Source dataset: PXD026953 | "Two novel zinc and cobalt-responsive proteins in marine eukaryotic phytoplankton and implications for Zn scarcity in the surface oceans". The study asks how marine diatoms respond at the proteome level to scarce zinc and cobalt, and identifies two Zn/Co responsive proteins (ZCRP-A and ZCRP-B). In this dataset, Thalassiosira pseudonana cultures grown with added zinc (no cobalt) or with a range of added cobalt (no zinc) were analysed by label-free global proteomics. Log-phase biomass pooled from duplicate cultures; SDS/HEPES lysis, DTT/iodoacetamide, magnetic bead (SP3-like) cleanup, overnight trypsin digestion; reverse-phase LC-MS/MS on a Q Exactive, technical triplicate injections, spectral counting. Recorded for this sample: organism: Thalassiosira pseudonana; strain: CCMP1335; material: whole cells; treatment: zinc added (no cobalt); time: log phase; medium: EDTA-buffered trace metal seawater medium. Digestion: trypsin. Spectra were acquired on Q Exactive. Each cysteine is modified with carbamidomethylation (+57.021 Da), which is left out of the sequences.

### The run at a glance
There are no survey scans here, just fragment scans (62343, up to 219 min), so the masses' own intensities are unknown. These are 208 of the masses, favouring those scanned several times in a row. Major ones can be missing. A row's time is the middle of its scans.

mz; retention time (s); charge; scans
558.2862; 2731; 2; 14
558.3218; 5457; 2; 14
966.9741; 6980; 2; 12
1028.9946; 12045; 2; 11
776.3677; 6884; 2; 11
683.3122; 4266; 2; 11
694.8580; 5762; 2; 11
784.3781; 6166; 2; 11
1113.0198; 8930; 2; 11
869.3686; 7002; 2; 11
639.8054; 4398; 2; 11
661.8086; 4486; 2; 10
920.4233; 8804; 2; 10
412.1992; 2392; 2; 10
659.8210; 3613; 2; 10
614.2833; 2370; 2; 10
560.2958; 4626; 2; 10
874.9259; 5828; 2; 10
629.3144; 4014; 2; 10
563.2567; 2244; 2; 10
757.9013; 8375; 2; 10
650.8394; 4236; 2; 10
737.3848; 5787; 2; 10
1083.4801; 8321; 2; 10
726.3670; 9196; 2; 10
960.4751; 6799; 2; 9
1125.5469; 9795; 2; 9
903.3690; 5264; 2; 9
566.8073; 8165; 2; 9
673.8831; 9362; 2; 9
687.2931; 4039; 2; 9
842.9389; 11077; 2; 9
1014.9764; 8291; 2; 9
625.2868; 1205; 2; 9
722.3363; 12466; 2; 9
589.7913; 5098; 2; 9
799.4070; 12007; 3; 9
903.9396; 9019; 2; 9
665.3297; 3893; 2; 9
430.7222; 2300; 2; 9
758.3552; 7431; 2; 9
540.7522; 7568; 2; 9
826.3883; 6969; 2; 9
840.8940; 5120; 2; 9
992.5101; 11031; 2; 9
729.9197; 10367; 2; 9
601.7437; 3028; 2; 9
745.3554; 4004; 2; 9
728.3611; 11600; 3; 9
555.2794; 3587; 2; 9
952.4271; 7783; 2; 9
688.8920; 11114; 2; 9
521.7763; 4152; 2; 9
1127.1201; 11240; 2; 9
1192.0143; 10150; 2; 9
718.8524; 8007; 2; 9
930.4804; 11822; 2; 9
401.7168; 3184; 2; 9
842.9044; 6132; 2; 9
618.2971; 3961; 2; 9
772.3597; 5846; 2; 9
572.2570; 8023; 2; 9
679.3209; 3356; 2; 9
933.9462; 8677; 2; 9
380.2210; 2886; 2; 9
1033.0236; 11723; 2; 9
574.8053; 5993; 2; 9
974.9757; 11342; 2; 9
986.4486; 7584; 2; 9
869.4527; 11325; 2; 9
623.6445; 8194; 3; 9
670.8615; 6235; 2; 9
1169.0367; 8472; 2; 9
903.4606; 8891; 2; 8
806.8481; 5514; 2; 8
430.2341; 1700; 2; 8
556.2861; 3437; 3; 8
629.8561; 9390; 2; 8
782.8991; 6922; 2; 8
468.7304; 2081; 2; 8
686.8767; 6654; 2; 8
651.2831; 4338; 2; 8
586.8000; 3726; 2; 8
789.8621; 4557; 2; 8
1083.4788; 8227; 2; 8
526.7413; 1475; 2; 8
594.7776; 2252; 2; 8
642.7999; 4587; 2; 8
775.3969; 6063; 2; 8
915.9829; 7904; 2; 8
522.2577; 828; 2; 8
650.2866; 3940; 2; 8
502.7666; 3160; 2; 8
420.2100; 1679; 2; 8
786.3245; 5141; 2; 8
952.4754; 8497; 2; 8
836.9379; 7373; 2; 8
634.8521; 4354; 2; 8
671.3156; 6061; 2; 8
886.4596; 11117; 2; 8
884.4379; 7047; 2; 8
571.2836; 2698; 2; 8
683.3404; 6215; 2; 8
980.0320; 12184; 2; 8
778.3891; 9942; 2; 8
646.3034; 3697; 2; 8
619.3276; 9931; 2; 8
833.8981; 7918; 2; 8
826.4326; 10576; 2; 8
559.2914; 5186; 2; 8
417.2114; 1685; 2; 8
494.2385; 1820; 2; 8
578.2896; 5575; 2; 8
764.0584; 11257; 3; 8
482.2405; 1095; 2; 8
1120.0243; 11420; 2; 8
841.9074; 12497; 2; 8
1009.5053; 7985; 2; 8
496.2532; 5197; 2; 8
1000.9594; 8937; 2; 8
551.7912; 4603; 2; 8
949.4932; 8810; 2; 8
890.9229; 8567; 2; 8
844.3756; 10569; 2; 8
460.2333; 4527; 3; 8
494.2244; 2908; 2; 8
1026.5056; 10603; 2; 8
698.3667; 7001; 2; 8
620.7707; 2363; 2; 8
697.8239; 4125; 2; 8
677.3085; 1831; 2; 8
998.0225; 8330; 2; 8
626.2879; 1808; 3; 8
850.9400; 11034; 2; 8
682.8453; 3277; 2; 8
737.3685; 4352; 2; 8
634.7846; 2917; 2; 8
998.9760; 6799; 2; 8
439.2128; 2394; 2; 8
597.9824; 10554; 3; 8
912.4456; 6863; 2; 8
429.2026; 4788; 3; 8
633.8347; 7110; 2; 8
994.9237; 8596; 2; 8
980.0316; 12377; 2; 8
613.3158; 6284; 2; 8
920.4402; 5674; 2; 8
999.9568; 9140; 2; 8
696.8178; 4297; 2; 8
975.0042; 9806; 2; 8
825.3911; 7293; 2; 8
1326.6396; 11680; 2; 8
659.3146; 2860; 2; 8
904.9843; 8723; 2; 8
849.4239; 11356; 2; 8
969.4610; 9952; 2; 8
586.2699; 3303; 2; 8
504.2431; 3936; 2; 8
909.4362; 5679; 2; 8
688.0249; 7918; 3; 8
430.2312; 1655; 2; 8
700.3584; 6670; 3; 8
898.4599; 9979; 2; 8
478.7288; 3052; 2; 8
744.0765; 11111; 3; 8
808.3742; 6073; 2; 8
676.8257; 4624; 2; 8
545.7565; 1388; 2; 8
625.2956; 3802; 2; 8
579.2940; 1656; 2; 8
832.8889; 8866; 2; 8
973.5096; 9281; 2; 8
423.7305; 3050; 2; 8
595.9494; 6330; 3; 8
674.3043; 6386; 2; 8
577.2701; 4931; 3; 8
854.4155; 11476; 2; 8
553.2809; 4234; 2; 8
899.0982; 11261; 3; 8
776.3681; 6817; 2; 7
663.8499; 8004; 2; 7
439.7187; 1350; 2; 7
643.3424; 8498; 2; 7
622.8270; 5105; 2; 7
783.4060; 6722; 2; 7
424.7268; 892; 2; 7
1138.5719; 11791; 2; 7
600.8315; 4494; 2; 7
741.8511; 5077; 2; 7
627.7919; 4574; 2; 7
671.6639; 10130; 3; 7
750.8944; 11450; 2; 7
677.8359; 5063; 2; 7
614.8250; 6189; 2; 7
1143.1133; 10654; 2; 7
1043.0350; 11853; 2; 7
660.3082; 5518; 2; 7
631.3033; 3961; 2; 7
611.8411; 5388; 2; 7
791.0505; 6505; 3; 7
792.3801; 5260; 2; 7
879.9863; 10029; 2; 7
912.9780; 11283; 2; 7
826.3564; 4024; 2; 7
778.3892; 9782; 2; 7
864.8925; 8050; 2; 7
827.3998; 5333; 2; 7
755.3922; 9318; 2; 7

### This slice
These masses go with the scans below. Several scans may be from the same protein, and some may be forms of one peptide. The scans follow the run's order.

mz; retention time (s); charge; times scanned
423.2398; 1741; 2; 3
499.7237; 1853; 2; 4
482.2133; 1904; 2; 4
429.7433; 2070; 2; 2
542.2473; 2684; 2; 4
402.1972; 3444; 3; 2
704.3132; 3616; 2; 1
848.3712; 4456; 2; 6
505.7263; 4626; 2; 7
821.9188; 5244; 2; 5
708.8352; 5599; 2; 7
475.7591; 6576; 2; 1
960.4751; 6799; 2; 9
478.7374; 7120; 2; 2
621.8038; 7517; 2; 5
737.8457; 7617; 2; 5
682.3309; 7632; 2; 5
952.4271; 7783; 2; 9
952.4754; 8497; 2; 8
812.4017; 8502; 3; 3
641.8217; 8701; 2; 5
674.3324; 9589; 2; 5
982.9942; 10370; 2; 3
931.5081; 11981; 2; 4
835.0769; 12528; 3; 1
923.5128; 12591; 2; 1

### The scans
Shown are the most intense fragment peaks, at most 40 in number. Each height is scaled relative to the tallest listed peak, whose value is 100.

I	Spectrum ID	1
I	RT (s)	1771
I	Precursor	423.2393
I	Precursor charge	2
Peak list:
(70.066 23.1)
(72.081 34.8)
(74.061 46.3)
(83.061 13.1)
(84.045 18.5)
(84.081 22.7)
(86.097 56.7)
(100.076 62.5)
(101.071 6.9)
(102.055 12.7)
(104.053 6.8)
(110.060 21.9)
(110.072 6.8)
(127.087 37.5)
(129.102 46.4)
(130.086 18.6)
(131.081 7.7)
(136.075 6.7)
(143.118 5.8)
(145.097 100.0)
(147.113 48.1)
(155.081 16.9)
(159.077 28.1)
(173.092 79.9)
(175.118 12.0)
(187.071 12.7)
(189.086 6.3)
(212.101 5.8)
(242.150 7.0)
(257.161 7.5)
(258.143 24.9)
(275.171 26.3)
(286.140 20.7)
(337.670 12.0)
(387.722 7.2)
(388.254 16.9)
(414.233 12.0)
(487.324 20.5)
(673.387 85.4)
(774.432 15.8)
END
Sequences that fit: {"ATGEVLQK": "high, 99%"}
Assigned peaks: imm V at 72.081 | imm T at 74.061 | imm E-18 at 84.045 | imm K-17 at 84.081 | imm L/I at 86.097 | imm Q at 101.071 | imm E at 102.055 | y1-18 at 129.102 | y1-17 at 130.086 | internal-TG-28 at 131.081 | a2 at 145.097 | y1 at 147.113 | b2-18 at 155.081 | internal-TG at 159.077 | b2 at 173.092 | internal-GE at 187.071 | b3-18 at 212.101 | internal-LQ at 242.150 | y2-18 at 257.161 | y2-17 at 258.143 | y2 at 275.171 | internal-GEV at 286.140 | y7^2 at 387.722 | y3 at 388.254 | precursor-18^2 at 414.233 | y4 at 487.324 | y6 at 673.387 | y7 at 774.432

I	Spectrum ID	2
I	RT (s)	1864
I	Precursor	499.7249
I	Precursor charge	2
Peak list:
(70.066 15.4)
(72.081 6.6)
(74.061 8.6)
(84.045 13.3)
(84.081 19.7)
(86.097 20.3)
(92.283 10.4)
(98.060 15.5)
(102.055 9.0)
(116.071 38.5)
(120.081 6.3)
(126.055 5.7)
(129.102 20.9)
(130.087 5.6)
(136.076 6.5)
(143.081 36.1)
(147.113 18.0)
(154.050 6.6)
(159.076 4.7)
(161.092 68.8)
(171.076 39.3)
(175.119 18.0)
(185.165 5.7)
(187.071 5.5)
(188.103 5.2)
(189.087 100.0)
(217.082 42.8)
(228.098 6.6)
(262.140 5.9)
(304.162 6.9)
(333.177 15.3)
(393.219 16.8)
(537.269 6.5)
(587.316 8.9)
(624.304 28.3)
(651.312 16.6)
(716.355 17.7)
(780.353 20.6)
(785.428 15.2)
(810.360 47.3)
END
Sequences that fit: {"STGESGFADK": "high, 99%"}
Assigned peaks: imm T at 74.061 | imm E-18 at 84.045 | imm K-17 at 84.081 | imm E at 102.055 | imm F at 120.081 | y1-18 at 129.102 | y1-17 at 130.087 | y1 at 147.113 | internal-TG at 159.076 | a2 at 161.092 | b2-18 at 171.076 | internal-GE at 187.071 | b2 at 189.087 | internal-ES at 217.082 | b3-18 at 228.098 | y2 at 262.140 | y3 at 333.177 | y5 at 537.269 | y6 at 624.304 | y8 at 810.360

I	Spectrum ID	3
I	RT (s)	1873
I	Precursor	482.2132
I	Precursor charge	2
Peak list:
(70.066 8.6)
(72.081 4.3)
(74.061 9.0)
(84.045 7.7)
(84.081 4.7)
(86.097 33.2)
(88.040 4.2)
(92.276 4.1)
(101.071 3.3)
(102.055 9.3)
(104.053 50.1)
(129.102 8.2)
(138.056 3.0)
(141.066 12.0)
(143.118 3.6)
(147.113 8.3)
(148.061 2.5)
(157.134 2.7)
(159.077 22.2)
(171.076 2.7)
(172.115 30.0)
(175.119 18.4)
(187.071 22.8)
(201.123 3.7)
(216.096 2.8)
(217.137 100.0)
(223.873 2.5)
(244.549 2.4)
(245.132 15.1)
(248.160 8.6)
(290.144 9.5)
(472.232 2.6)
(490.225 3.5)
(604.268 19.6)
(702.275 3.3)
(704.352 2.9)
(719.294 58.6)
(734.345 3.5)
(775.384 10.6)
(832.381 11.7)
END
Sequences that fit: {"MIDNAEDR": "high, 99%"}
Assigned peaks: imm E-18 at 84.045 | imm L/I at 86.097 | imm D at 88.040 | imm E at 102.055 | imm M at 104.053 | y1 at 175.119 | a2 at 217.137 | b2 at 245.132 | y2 at 290.144 | y4 at 490.225 | y5 at 604.268 | y6-17 at 702.275 | y6 at 719.294 | y7 at 832.381

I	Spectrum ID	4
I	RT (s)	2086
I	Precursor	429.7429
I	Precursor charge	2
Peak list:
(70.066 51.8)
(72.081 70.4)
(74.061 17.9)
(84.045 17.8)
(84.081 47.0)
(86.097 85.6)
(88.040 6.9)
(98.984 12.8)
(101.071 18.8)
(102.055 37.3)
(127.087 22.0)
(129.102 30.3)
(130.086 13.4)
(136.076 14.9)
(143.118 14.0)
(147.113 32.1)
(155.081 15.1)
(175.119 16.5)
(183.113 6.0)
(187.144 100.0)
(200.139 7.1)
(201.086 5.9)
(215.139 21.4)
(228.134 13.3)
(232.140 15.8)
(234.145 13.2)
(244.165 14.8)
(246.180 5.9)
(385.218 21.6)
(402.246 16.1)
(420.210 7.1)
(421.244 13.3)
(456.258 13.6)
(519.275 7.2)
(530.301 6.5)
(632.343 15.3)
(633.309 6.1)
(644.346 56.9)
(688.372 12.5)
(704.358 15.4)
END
Sequences that fit: {"TLNQAVGR": "high, 99%"}
Assigned peaks: imm V at 72.081 | a1 at 74.061 | imm Q-17 at 84.045 | imm L/I at 86.097 | imm Q at 101.071 | y1 at 175.119 | a2 at 187.144 | internal-LN-28 at 200.139 | b2 at 215.139 | internal-LN at 228.134 | y2 at 232.140 | y4-17 at 385.218 | y4 at 402.246 | y5 at 530.301 | y6 at 644.346

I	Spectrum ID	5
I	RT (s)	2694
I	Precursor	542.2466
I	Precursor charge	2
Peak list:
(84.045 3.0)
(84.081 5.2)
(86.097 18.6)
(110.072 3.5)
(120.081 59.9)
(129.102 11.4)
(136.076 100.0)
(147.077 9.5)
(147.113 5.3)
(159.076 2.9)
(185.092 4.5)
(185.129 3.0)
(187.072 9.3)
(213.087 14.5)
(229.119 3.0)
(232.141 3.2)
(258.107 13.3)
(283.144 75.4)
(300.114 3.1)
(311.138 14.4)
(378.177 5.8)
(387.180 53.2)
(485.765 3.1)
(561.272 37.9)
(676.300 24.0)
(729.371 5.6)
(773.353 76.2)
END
Sequences that fit: {"FYPDSQNGR": "high, 99%"}
Assigned peaks: imm Q-17 at 84.045 | imm F at 120.081 | imm Y at 136.076 | internal-PD-28 at 185.092 | internal-PD at 213.087 | y2 at 232.141 | a2 at 283.144 | b2 at 311.138 | y7-18^2 at 378.177 | y7^2 at 387.180 | y5 at 561.272 | y6 at 676.300 | y7 at 773.353

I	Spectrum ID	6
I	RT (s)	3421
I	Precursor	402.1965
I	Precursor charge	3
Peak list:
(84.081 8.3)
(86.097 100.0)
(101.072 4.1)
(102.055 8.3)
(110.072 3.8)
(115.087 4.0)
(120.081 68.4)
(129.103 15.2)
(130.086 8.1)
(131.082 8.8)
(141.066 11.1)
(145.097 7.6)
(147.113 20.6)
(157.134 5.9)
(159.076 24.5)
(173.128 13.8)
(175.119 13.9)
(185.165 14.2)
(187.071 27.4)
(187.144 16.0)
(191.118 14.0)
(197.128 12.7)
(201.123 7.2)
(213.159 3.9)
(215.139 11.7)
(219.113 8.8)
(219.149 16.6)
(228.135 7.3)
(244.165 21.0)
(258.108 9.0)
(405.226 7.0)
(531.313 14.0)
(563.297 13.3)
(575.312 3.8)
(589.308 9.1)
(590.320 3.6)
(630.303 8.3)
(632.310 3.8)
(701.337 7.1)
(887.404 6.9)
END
Sequences that fit: {"VFADAASQHMK": "fairly high, 90%"}
Assigned peaks: imm K-17 at 84.081 | imm Q at 101.072 | imm H at 110.072 | imm F at 120.081 | y1-18 at 129.103 | y1-17 at 130.086 | y1 at 147.113 | a2 at 219.149 | internal-ADA at 258.108 | y5 at 630.303 | y6 at 701.337 | y8 at 887.404

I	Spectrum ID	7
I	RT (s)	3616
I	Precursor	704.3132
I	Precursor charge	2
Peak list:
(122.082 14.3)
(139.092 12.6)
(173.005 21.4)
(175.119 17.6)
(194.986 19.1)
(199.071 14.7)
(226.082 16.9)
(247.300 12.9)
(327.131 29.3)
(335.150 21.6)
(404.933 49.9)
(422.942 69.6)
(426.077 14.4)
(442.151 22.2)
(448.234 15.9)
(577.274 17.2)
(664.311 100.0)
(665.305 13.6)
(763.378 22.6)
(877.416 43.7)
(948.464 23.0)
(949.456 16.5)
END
Sequences that fit: {"ENTDANVSEICR": "high, 99%"}
Assigned peaks: y1 at 175.119 | b2-18 at 226.082 | b3-18 at 327.131 | y2 at 335.150 | y3 at 448.234 | y4 at 577.274 | y5 at 664.311 | y6 at 763.378 | y7 at 877.416 | y8 at 948.464

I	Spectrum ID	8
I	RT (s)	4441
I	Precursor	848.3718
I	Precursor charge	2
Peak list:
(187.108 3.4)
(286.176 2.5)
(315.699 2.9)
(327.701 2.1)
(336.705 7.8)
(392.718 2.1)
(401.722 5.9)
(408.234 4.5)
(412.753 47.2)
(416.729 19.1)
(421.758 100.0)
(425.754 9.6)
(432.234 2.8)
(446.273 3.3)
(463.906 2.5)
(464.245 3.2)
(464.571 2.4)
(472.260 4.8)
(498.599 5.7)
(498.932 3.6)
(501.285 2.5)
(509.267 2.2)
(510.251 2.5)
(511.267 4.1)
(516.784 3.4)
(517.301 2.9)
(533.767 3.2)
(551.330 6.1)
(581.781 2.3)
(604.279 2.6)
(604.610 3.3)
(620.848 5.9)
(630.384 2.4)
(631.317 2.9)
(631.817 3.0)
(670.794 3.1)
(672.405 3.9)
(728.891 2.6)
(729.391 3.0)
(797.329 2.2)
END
Sequences that fit: {"SVVYYDTATTCCAGK": "low, 60%", "none of these": "low, 40%"}
Assigned peaks: b2 at 187.108 | b3 at 286.176 | y7 at 797.329

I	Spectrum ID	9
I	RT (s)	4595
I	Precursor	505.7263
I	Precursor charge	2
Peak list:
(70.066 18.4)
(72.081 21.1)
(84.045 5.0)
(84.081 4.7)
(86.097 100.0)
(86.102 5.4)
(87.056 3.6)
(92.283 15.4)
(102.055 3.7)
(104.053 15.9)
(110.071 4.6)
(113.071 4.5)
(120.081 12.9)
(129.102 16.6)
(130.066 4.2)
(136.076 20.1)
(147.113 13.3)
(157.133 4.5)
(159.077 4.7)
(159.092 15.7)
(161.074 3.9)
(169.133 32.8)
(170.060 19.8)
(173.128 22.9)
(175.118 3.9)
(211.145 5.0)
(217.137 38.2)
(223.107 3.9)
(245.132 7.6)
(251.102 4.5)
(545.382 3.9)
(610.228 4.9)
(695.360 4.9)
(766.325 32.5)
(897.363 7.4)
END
Sequences that fit: {"IMGVDCGMK": "fairly high, 95%"}
Assigned peaks: imm V at 72.081 | imm K-17 at 84.081 | imm L/I at 86.097 | imm M at 104.053 | y1-18 at 129.102 | y1 at 147.113 | a2 at 217.137 | b2 at 245.132 | y5 at 610.228 | y7 at 766.325 | y8 at 897.363

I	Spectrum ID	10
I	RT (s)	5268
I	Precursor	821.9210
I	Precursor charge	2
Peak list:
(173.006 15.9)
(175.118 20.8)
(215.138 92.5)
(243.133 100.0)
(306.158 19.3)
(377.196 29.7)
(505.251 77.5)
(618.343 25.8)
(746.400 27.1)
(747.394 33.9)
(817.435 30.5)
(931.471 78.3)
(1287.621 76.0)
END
Sequences that fit: {"EIINNQNAQIQAMR": "high, 99%"}
Assigned peaks: y1 at 175.118 | a2 at 215.138 | b2 at 243.133 | y2 at 306.158 | y3 at 377.196 | y4 at 505.251 | y5 at 618.343 | y6 at 746.400 | y7 at 817.435 | y8 at 931.471 | y11 at 1287.621

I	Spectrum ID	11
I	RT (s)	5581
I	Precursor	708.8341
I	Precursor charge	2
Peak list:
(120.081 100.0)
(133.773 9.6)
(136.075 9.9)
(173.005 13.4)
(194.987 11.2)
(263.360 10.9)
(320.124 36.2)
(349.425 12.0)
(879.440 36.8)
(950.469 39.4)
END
Sequences that fit: {"GDFFASEQSTTVK": "fairly high, 90%"}
Assigned peaks: imm F at 120.081 | b3 at 320.124 | y8 at 879.440 | y9 at 950.469

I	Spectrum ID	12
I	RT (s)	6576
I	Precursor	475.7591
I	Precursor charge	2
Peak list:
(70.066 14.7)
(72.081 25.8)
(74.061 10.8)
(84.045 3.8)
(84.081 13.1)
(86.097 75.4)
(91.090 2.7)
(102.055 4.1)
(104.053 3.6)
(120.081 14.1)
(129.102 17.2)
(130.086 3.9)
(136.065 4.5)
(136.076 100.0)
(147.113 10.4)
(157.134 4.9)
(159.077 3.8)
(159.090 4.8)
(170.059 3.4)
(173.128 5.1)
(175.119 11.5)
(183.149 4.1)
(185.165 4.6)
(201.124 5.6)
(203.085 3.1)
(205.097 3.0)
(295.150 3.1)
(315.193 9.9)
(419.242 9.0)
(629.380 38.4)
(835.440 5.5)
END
Sequences that fit: {"TGYPLMIR": "fairly high, 85%", "none of these": "very low, 15%"}
Assigned peaks: imm P at 70.066 | a1 at 74.061 | imm L/I at 86.097 | imm M at 104.053 | imm Y at 136.076 | b2 at 159.077 | y1 at 175.119 | y5^2 at 315.193 | y3 at 419.242 | y5 at 629.380

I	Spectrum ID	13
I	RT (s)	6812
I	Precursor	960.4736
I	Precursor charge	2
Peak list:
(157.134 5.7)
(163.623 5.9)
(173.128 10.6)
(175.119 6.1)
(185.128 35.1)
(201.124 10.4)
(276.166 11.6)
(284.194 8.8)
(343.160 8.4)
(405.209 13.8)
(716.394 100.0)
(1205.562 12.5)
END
Sequences that fit: {"AIVGADTSDM[+15.9949]NLPTLETR": "fairly high, 90%"}
Assigned peaks: a2 at 157.134 | y1 at 175.119 | b2 at 185.128 | y2 at 276.166 | b3 at 284.194 | internal-VGAD at 343.160 | y3 at 405.209 | y6 at 716.394

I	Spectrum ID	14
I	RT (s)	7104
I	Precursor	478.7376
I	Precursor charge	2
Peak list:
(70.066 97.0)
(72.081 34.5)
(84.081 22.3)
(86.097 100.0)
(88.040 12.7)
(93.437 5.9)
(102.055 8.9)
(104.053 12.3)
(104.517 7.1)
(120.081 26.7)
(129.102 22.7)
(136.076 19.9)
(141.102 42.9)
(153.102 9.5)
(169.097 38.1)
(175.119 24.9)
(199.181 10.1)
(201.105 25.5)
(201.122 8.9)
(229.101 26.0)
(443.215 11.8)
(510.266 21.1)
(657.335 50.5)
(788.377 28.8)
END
Sequences that fit: {"APMFSFTR": "high, 99%"}
Assigned peaks: imm P at 70.066 | imm M at 104.053 | imm F at 120.081 | a2 at 141.102 | b2 at 169.097 | y1 at 175.119 | internal-PM-28 at 201.105 | internal-PM at 229.101 | y7^2 at 443.215 | y4 at 510.266 | y5 at 657.335 | y6 at 788.377

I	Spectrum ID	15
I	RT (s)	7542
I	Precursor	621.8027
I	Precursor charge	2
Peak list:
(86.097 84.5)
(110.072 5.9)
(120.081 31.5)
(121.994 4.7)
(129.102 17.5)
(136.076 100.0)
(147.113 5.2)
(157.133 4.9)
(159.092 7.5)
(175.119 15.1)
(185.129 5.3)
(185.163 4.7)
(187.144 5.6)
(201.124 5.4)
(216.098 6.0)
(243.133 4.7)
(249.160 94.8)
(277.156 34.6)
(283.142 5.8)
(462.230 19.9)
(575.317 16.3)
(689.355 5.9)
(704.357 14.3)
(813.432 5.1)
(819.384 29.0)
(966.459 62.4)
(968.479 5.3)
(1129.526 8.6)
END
Sequences that fit: {"LYFDELSAER": "high, 99%"}
Assigned peaks: imm L/I at 86.097 | imm F at 120.081 | imm Y at 136.076 | y1 at 175.119 | internal-LS at 201.124 | internal-EL at 243.133 | a2 at 249.160 | b2 at 277.156 | y4 at 462.230 | y5 at 575.317 | y6 at 704.357 | y7 at 819.384 | y8 at 966.459 | y9 at 1129.526

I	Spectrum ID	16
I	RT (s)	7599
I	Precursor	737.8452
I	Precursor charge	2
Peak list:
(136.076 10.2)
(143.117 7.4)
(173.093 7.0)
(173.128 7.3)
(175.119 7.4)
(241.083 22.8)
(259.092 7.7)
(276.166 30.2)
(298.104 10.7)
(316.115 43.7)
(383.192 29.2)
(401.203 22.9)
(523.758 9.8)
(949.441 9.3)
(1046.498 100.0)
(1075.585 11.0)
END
Sequences that fit: {"EEGIPGLCDIDTR": "high, 99%"}
Assigned peaks: y1 at 175.119 | b2-18 at 241.083 | b2 at 259.092 | y2 at 276.166 | b3-18 at 298.104 | b3 at 316.115 | y9^2 at 523.758 | y8 at 949.441 | y9 at 1046.498

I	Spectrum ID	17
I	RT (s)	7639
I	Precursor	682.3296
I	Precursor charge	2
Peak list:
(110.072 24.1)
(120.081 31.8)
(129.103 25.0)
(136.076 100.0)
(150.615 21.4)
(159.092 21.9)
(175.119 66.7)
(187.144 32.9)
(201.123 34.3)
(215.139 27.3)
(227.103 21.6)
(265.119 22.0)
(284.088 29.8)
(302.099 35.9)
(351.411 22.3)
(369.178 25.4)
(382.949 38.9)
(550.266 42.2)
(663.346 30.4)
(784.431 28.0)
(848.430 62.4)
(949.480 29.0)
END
Sequences that fit: {"EGDLTNALDM[+15.9949]IR": "high, 99%"}
Assigned peaks: y1 at 175.119 | b3-18 at 284.088 | b3 at 302.099 | y4 at 550.266 | y5 at 663.346 | y7-64 at 784.431 | y7 at 848.430 | y8 at 949.480

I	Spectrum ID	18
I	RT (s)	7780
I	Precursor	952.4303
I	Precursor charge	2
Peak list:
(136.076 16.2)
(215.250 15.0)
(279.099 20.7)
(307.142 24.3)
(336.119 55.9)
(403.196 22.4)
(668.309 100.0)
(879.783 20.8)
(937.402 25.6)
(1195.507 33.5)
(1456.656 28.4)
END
Sequences that fit: {"YDGIFLSNGPGDPTYCK": "fairly high, 90%"}
Assigned peaks: imm Y at 136.076 | b2 at 279.099 | y2 at 307.142 | b3 at 336.119 | y5 at 668.309 | y8 at 937.402 | y11 at 1195.507

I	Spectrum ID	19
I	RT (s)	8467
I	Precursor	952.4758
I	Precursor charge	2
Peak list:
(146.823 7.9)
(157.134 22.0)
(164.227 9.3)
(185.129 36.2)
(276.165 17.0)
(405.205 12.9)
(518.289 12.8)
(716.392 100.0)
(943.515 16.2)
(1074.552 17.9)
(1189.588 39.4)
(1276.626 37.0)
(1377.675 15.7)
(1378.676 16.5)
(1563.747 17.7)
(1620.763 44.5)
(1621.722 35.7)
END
Relative to scan 13, the neutral mass is about 16.00 Da lighter. Recurring here: that scan's b2, y2, y3 and y6.
Sequences that fit: {"AIVGADTSDMNLPTLETR": "high, 99%"}
Assigned peaks: a2 at 157.134 | b2 at 185.129 | y2 at 276.165 | y3 at 405.205 | y4 at 518.289 | y6 at 716.392 | y8 at 943.515 | y9 at 1074.552 | y10 at 1189.588 | y11 at 1276.626 | y12 at 1377.675 | y12 13C at 1378.676 | y14 at 1563.747 | y15 at 1620.763

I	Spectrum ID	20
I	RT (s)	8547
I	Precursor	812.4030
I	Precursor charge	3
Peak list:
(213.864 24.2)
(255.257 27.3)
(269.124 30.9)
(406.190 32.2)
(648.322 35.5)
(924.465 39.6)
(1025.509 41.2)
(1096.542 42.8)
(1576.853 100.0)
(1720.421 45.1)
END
Sequences that fit: {"GTQSGDDAKPPTALATLYLEDGSK": "low, 60%", "none of these": "low, 40%"}
Assigned peaks: b3-18 at 269.124 | y4 at 406.190 | y6 at 648.322 | y8 at 924.465 | y9 at 1025.509 | y10 at 1096.542

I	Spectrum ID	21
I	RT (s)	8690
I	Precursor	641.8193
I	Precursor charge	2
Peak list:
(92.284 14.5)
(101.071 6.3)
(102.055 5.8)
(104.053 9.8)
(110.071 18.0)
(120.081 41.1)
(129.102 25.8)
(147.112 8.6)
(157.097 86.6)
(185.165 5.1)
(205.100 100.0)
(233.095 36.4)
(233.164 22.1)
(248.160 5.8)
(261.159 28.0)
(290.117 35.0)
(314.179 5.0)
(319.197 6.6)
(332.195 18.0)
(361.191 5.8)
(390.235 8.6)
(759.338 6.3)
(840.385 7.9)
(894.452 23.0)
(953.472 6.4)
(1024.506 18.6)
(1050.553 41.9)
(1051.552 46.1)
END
Sequences that fit: {"TMGVDFIEAATK": "high, 99%"}
Assigned peaks: imm E at 102.055 | imm M at 104.053 | imm F at 120.081 | y1-18 at 129.102 | y1 at 147.112 | internal-GV at 157.097 | a2 at 205.100 | b2 at 233.095 | internal-FI-28 at 233.164 | y2 at 248.160 | internal-FI at 261.159 | b3 at 290.117 | y3 at 319.197 | y4 at 390.235 | y8 at 894.452 | y10 at 1050.553 | y10 13C at 1051.552

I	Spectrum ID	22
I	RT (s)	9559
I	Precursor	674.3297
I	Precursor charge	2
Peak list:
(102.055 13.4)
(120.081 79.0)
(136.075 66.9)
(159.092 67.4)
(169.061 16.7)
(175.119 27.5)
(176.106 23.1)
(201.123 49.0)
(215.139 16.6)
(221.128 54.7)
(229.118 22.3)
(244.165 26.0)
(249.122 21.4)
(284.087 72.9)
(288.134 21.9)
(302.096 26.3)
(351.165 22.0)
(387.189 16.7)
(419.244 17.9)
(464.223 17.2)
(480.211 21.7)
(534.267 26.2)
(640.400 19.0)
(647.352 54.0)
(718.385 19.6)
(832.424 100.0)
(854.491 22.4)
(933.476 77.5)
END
Relative to scan 17, this peptide measures about 16.00 Da lighter. Recurring here: that scan's b3 and y1. Shifted by that mass: that scan's y4 to 534.267, y5 to 647.352, y7 to 832.424, y8 to 933.476.
Sequences that fit: {"EGDLTNALDMIR": "high, 99%"}
Assigned peaks: a1 at 102.055 | b2-18 at 169.061 | y1 at 175.119 | internal-DL-28 at 201.123 | internal-LT at 215.139 | internal-DL at 229.118 | b3-18 at 284.087 | b3 at 302.096 | y3 at 419.244 | y4 at 534.267 | y5 at 647.352 | y6 at 718.385 | y7 at 832.424 | y8 at 933.476

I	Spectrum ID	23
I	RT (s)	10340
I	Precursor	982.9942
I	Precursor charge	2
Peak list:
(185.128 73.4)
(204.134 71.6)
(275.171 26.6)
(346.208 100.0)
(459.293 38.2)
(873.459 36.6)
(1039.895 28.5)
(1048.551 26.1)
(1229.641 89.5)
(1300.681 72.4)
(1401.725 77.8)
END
Sequences that fit: {"IAESYTAENIEDAVIAAGK": "high, 99%"}
Assigned peaks: b2 at 185.128 | y2 at 204.134 | y3 at 275.171 | y4 at 346.208 | y5 at 459.293 | y9 at 873.459 | y12 at 1229.641 | y13 at 1300.681 | y14 at 1401.725

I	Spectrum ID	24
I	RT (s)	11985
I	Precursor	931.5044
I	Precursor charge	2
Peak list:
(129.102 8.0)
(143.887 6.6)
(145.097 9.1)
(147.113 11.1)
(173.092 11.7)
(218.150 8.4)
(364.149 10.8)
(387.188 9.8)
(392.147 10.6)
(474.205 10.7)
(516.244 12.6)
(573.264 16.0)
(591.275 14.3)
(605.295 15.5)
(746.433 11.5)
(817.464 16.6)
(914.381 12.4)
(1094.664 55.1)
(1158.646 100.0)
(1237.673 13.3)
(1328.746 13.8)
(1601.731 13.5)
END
Sequences that fit: {"TAVDFGIPLLTNM[+15.9949]NLVK": "fairly high, 90%"}
Assigned peaks: y1-18 at 129.102 | a2 at 145.097 | y1 at 147.113 | b2 at 173.092 | b4 at 387.188 | b5-18 at 516.244 | b6-18 at 573.264 | b6 at 591.275 | y10 at 1158.646 | y12 at 1328.746

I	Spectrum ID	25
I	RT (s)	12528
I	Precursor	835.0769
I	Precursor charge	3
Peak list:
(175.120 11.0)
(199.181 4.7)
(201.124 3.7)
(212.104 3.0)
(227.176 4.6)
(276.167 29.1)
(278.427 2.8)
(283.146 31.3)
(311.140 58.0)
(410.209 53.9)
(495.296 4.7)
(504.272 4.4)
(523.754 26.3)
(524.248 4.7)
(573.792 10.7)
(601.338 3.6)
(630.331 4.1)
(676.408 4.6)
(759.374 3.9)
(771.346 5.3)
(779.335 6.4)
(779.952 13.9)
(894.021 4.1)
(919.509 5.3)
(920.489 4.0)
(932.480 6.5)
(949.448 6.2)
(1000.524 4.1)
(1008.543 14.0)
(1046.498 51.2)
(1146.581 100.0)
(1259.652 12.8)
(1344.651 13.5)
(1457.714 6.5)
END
Against scan 16, the neutral mass is about 1028.53 Da heavier. Shared peaks include scan 16's y1, y2, y8, y9 and y9^2. Shifted by that mass: that scan's b3 to 1344.651 (b13 here).
Sequences that fit: {"AASSLGDWLKEEGIPGLCDIDTR": "fairly high, 90%"}
Assigned peaks: y1 at 175.120 | b3-18 at 212.104 | y2 at 276.167 | y4 at 504.272 | y9^2 at 523.754 | y6 at 779.335 | y8 at 949.448 | y9 at 1046.498 | b13 at 1344.651 | b14 at 1457.714

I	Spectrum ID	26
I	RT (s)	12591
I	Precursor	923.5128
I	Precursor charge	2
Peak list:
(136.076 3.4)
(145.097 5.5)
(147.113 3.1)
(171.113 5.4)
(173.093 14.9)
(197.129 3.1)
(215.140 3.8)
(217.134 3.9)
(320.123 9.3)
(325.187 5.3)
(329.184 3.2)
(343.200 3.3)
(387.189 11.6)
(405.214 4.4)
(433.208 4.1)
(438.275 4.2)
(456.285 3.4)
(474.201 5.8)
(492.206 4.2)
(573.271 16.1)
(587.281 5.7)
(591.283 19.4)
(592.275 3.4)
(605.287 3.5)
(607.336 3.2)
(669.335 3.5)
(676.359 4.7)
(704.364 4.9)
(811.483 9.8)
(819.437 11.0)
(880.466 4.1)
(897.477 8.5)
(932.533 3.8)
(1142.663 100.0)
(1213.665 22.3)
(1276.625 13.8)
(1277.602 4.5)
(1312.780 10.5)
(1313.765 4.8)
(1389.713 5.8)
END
Relative to scan 24, the neutral mass is about 15.98 Da lighter. The peaks in common include scan 24's b2, b4, b6 and y1. Moved by the same mass: scan 24's y10 to 1142.663, y12 to 1312.780.
Sequences that fit: {"TAVDFGIPLLTNMNLVK": "high, 99%"}
Assigned peaks: a2 at 145.097 | y1 at 147.113 | internal-AV at 171.113 | b2 at 173.093 | internal-LT-18 at 197.129 | internal-LT at 215.140 | internal-DFG at 320.123 | internal-LTN at 329.184 | b4 at 387.189 | internal-AVDF at 433.208 | y4-17 at 456.285 | b6-18 at 573.271 | b6 at 591.283 | b7 at 704.364 | y7 at 819.437 | y8 at 932.533 | y10 at 1142.663 | y12 at 1312.780

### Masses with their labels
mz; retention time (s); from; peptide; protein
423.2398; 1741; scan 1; ATGEVLQK; Carbamoyl phosphate synthase arginine-specific large chain (B8BZG0)
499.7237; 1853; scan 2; STGESGFADK; Uncharacterized protein (B8CAS8)
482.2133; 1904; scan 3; MIDNAEDR; Carbamoyl phosphate synthase arginine-specific large chain (B8BZG0)
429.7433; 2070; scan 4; TLNQAVGR; IDH1
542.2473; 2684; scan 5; FYPDSQNGR; Uncharacterized protein (B8CAS8)
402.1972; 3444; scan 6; VFADAASQHMK; Carbamoyl phosphate synthase arginine-specific large chain (B8BZG0)
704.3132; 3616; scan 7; ENTDANVSEICR; DUF305 domain-containing protein (B8LE04)
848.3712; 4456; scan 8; SVVYYDTATTCCAGK (uncertain); Uncharacterized protein (B8CAS8), if the peptide is right
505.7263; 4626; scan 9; IMGVDCGMK; Carbamoyl phosphate synthase arginine-specific large chain (B8BZG0)
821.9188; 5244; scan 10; EIINNQNAQIQAMR; DUF305 domain-containing protein (B8LE04)
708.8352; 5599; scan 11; GDFFASEQSTTVK; IDH1
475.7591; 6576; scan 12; TGYPLMIR; Carbamoyl phosphate synthase arginine-specific large chain (B8BZG0)
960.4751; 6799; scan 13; AIVGADTSDM[+15.9949]NLPTLETR; Carbamoyl phosphate synthase arginine-specific large chain (B8BZG0)
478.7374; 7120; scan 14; APMFSFTR; Carbamoyl phosphate synthase arginine-specific large chain (B8BZG0)
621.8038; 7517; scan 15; LYFDELSAER; Carbamoyl phosphate synthase arginine-specific large chain (B8BZG0)
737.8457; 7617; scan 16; EEGIPGLCDIDTR; Carbamoyl phosphate synthase arginine-specific large chain (B8BZG0)
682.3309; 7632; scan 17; EGDLTNALDM[+15.9949]IR; Carbamoyl phosphate synthase arginine-specific large chain (B8BZG0)
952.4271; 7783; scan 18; YDGIFLSNGPGDPTYCK; Carbamoyl phosphate synthase arginine-specific large chain (B8BZG0)
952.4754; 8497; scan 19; AIVGADTSDMNLPTLETR; Carbamoyl phosphate synthase arginine-specific large chain (B8BZG0)
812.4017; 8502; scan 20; GTQSGDDAKPPTALATLYLEDGSK (uncertain); Carbamoyl phosphate synthase arginine-specific large chain (B8BZG0), if the peptide is right
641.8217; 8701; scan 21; TMGVDFIEAATK; Carbamoyl phosphate synthase arginine-specific large chain (B8BZG0)
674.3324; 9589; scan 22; EGDLTNALDMIR; Carbamoyl phosphate synthase arginine-specific large chain (B8BZG0)
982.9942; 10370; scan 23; IAESYTAENIEDAVIAAGK; Carbamoyl phosphate synthase arginine-specific large chain (B8BZG0)
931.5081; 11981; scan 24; TAVDFGIPLLTNM[+15.9949]NLVK; Carbamoyl phosphate synthase arginine-specific large chain (B8BZG0)
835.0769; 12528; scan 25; AASSLGDWLKEEGIPGLCDIDTR; Carbamoyl phosphate synthase arginine-specific large chain (B8BZG0)
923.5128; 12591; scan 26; TAVDFGIPLLTNMNLVK; Carbamoyl phosphate synthase arginine-specific large chain (B8BZG0)

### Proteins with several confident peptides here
- Scans 1, 3, 6, 9, 12, 13, 14, 15, 16, 17, 18, 19, 21, 22, 23, 24, 25 and 26: 15 peptides of Carbamoyl phosphate synthase arginine-specific large chain (THAPSDRAFT_40323, B8BZG0, Thalassiosira pseudonana). These scans cover residues 115-137, 193-201, 231-247, 539-565, 1004-1013, 1056-1063, 1244-1273, 1284-1291, 1367-1374, 1389-1400 and 1427-1454 of its 1485 residues. Scan 20 may belong here too.
- Scans 2 and 5: 2 peptides of Uncharacterized protein (THAPSDRAFT_24564, B8CAS8, Thalassiosira pseudonana). These scans cover residues 109-117 and 157-166 of its 572 residues. Scan 8 may belong here too.
- Scans 4 and 11: 2 peptides of Isocitrate dehydrogenase (NADP(+)) (IDH1, B8BR03, Thalassiosira pseudonana). These scans cover residues 105-117 and 560-567 of its 662 residues.
- Scans 7 and 10: 2 peptides of DUF305 domain-containing protein (THAPSDRAFT_bd1757, B8LE04, Thalassiosira pseudonana). These scans cover residues 24-35 and 359-372 of its 430 residues.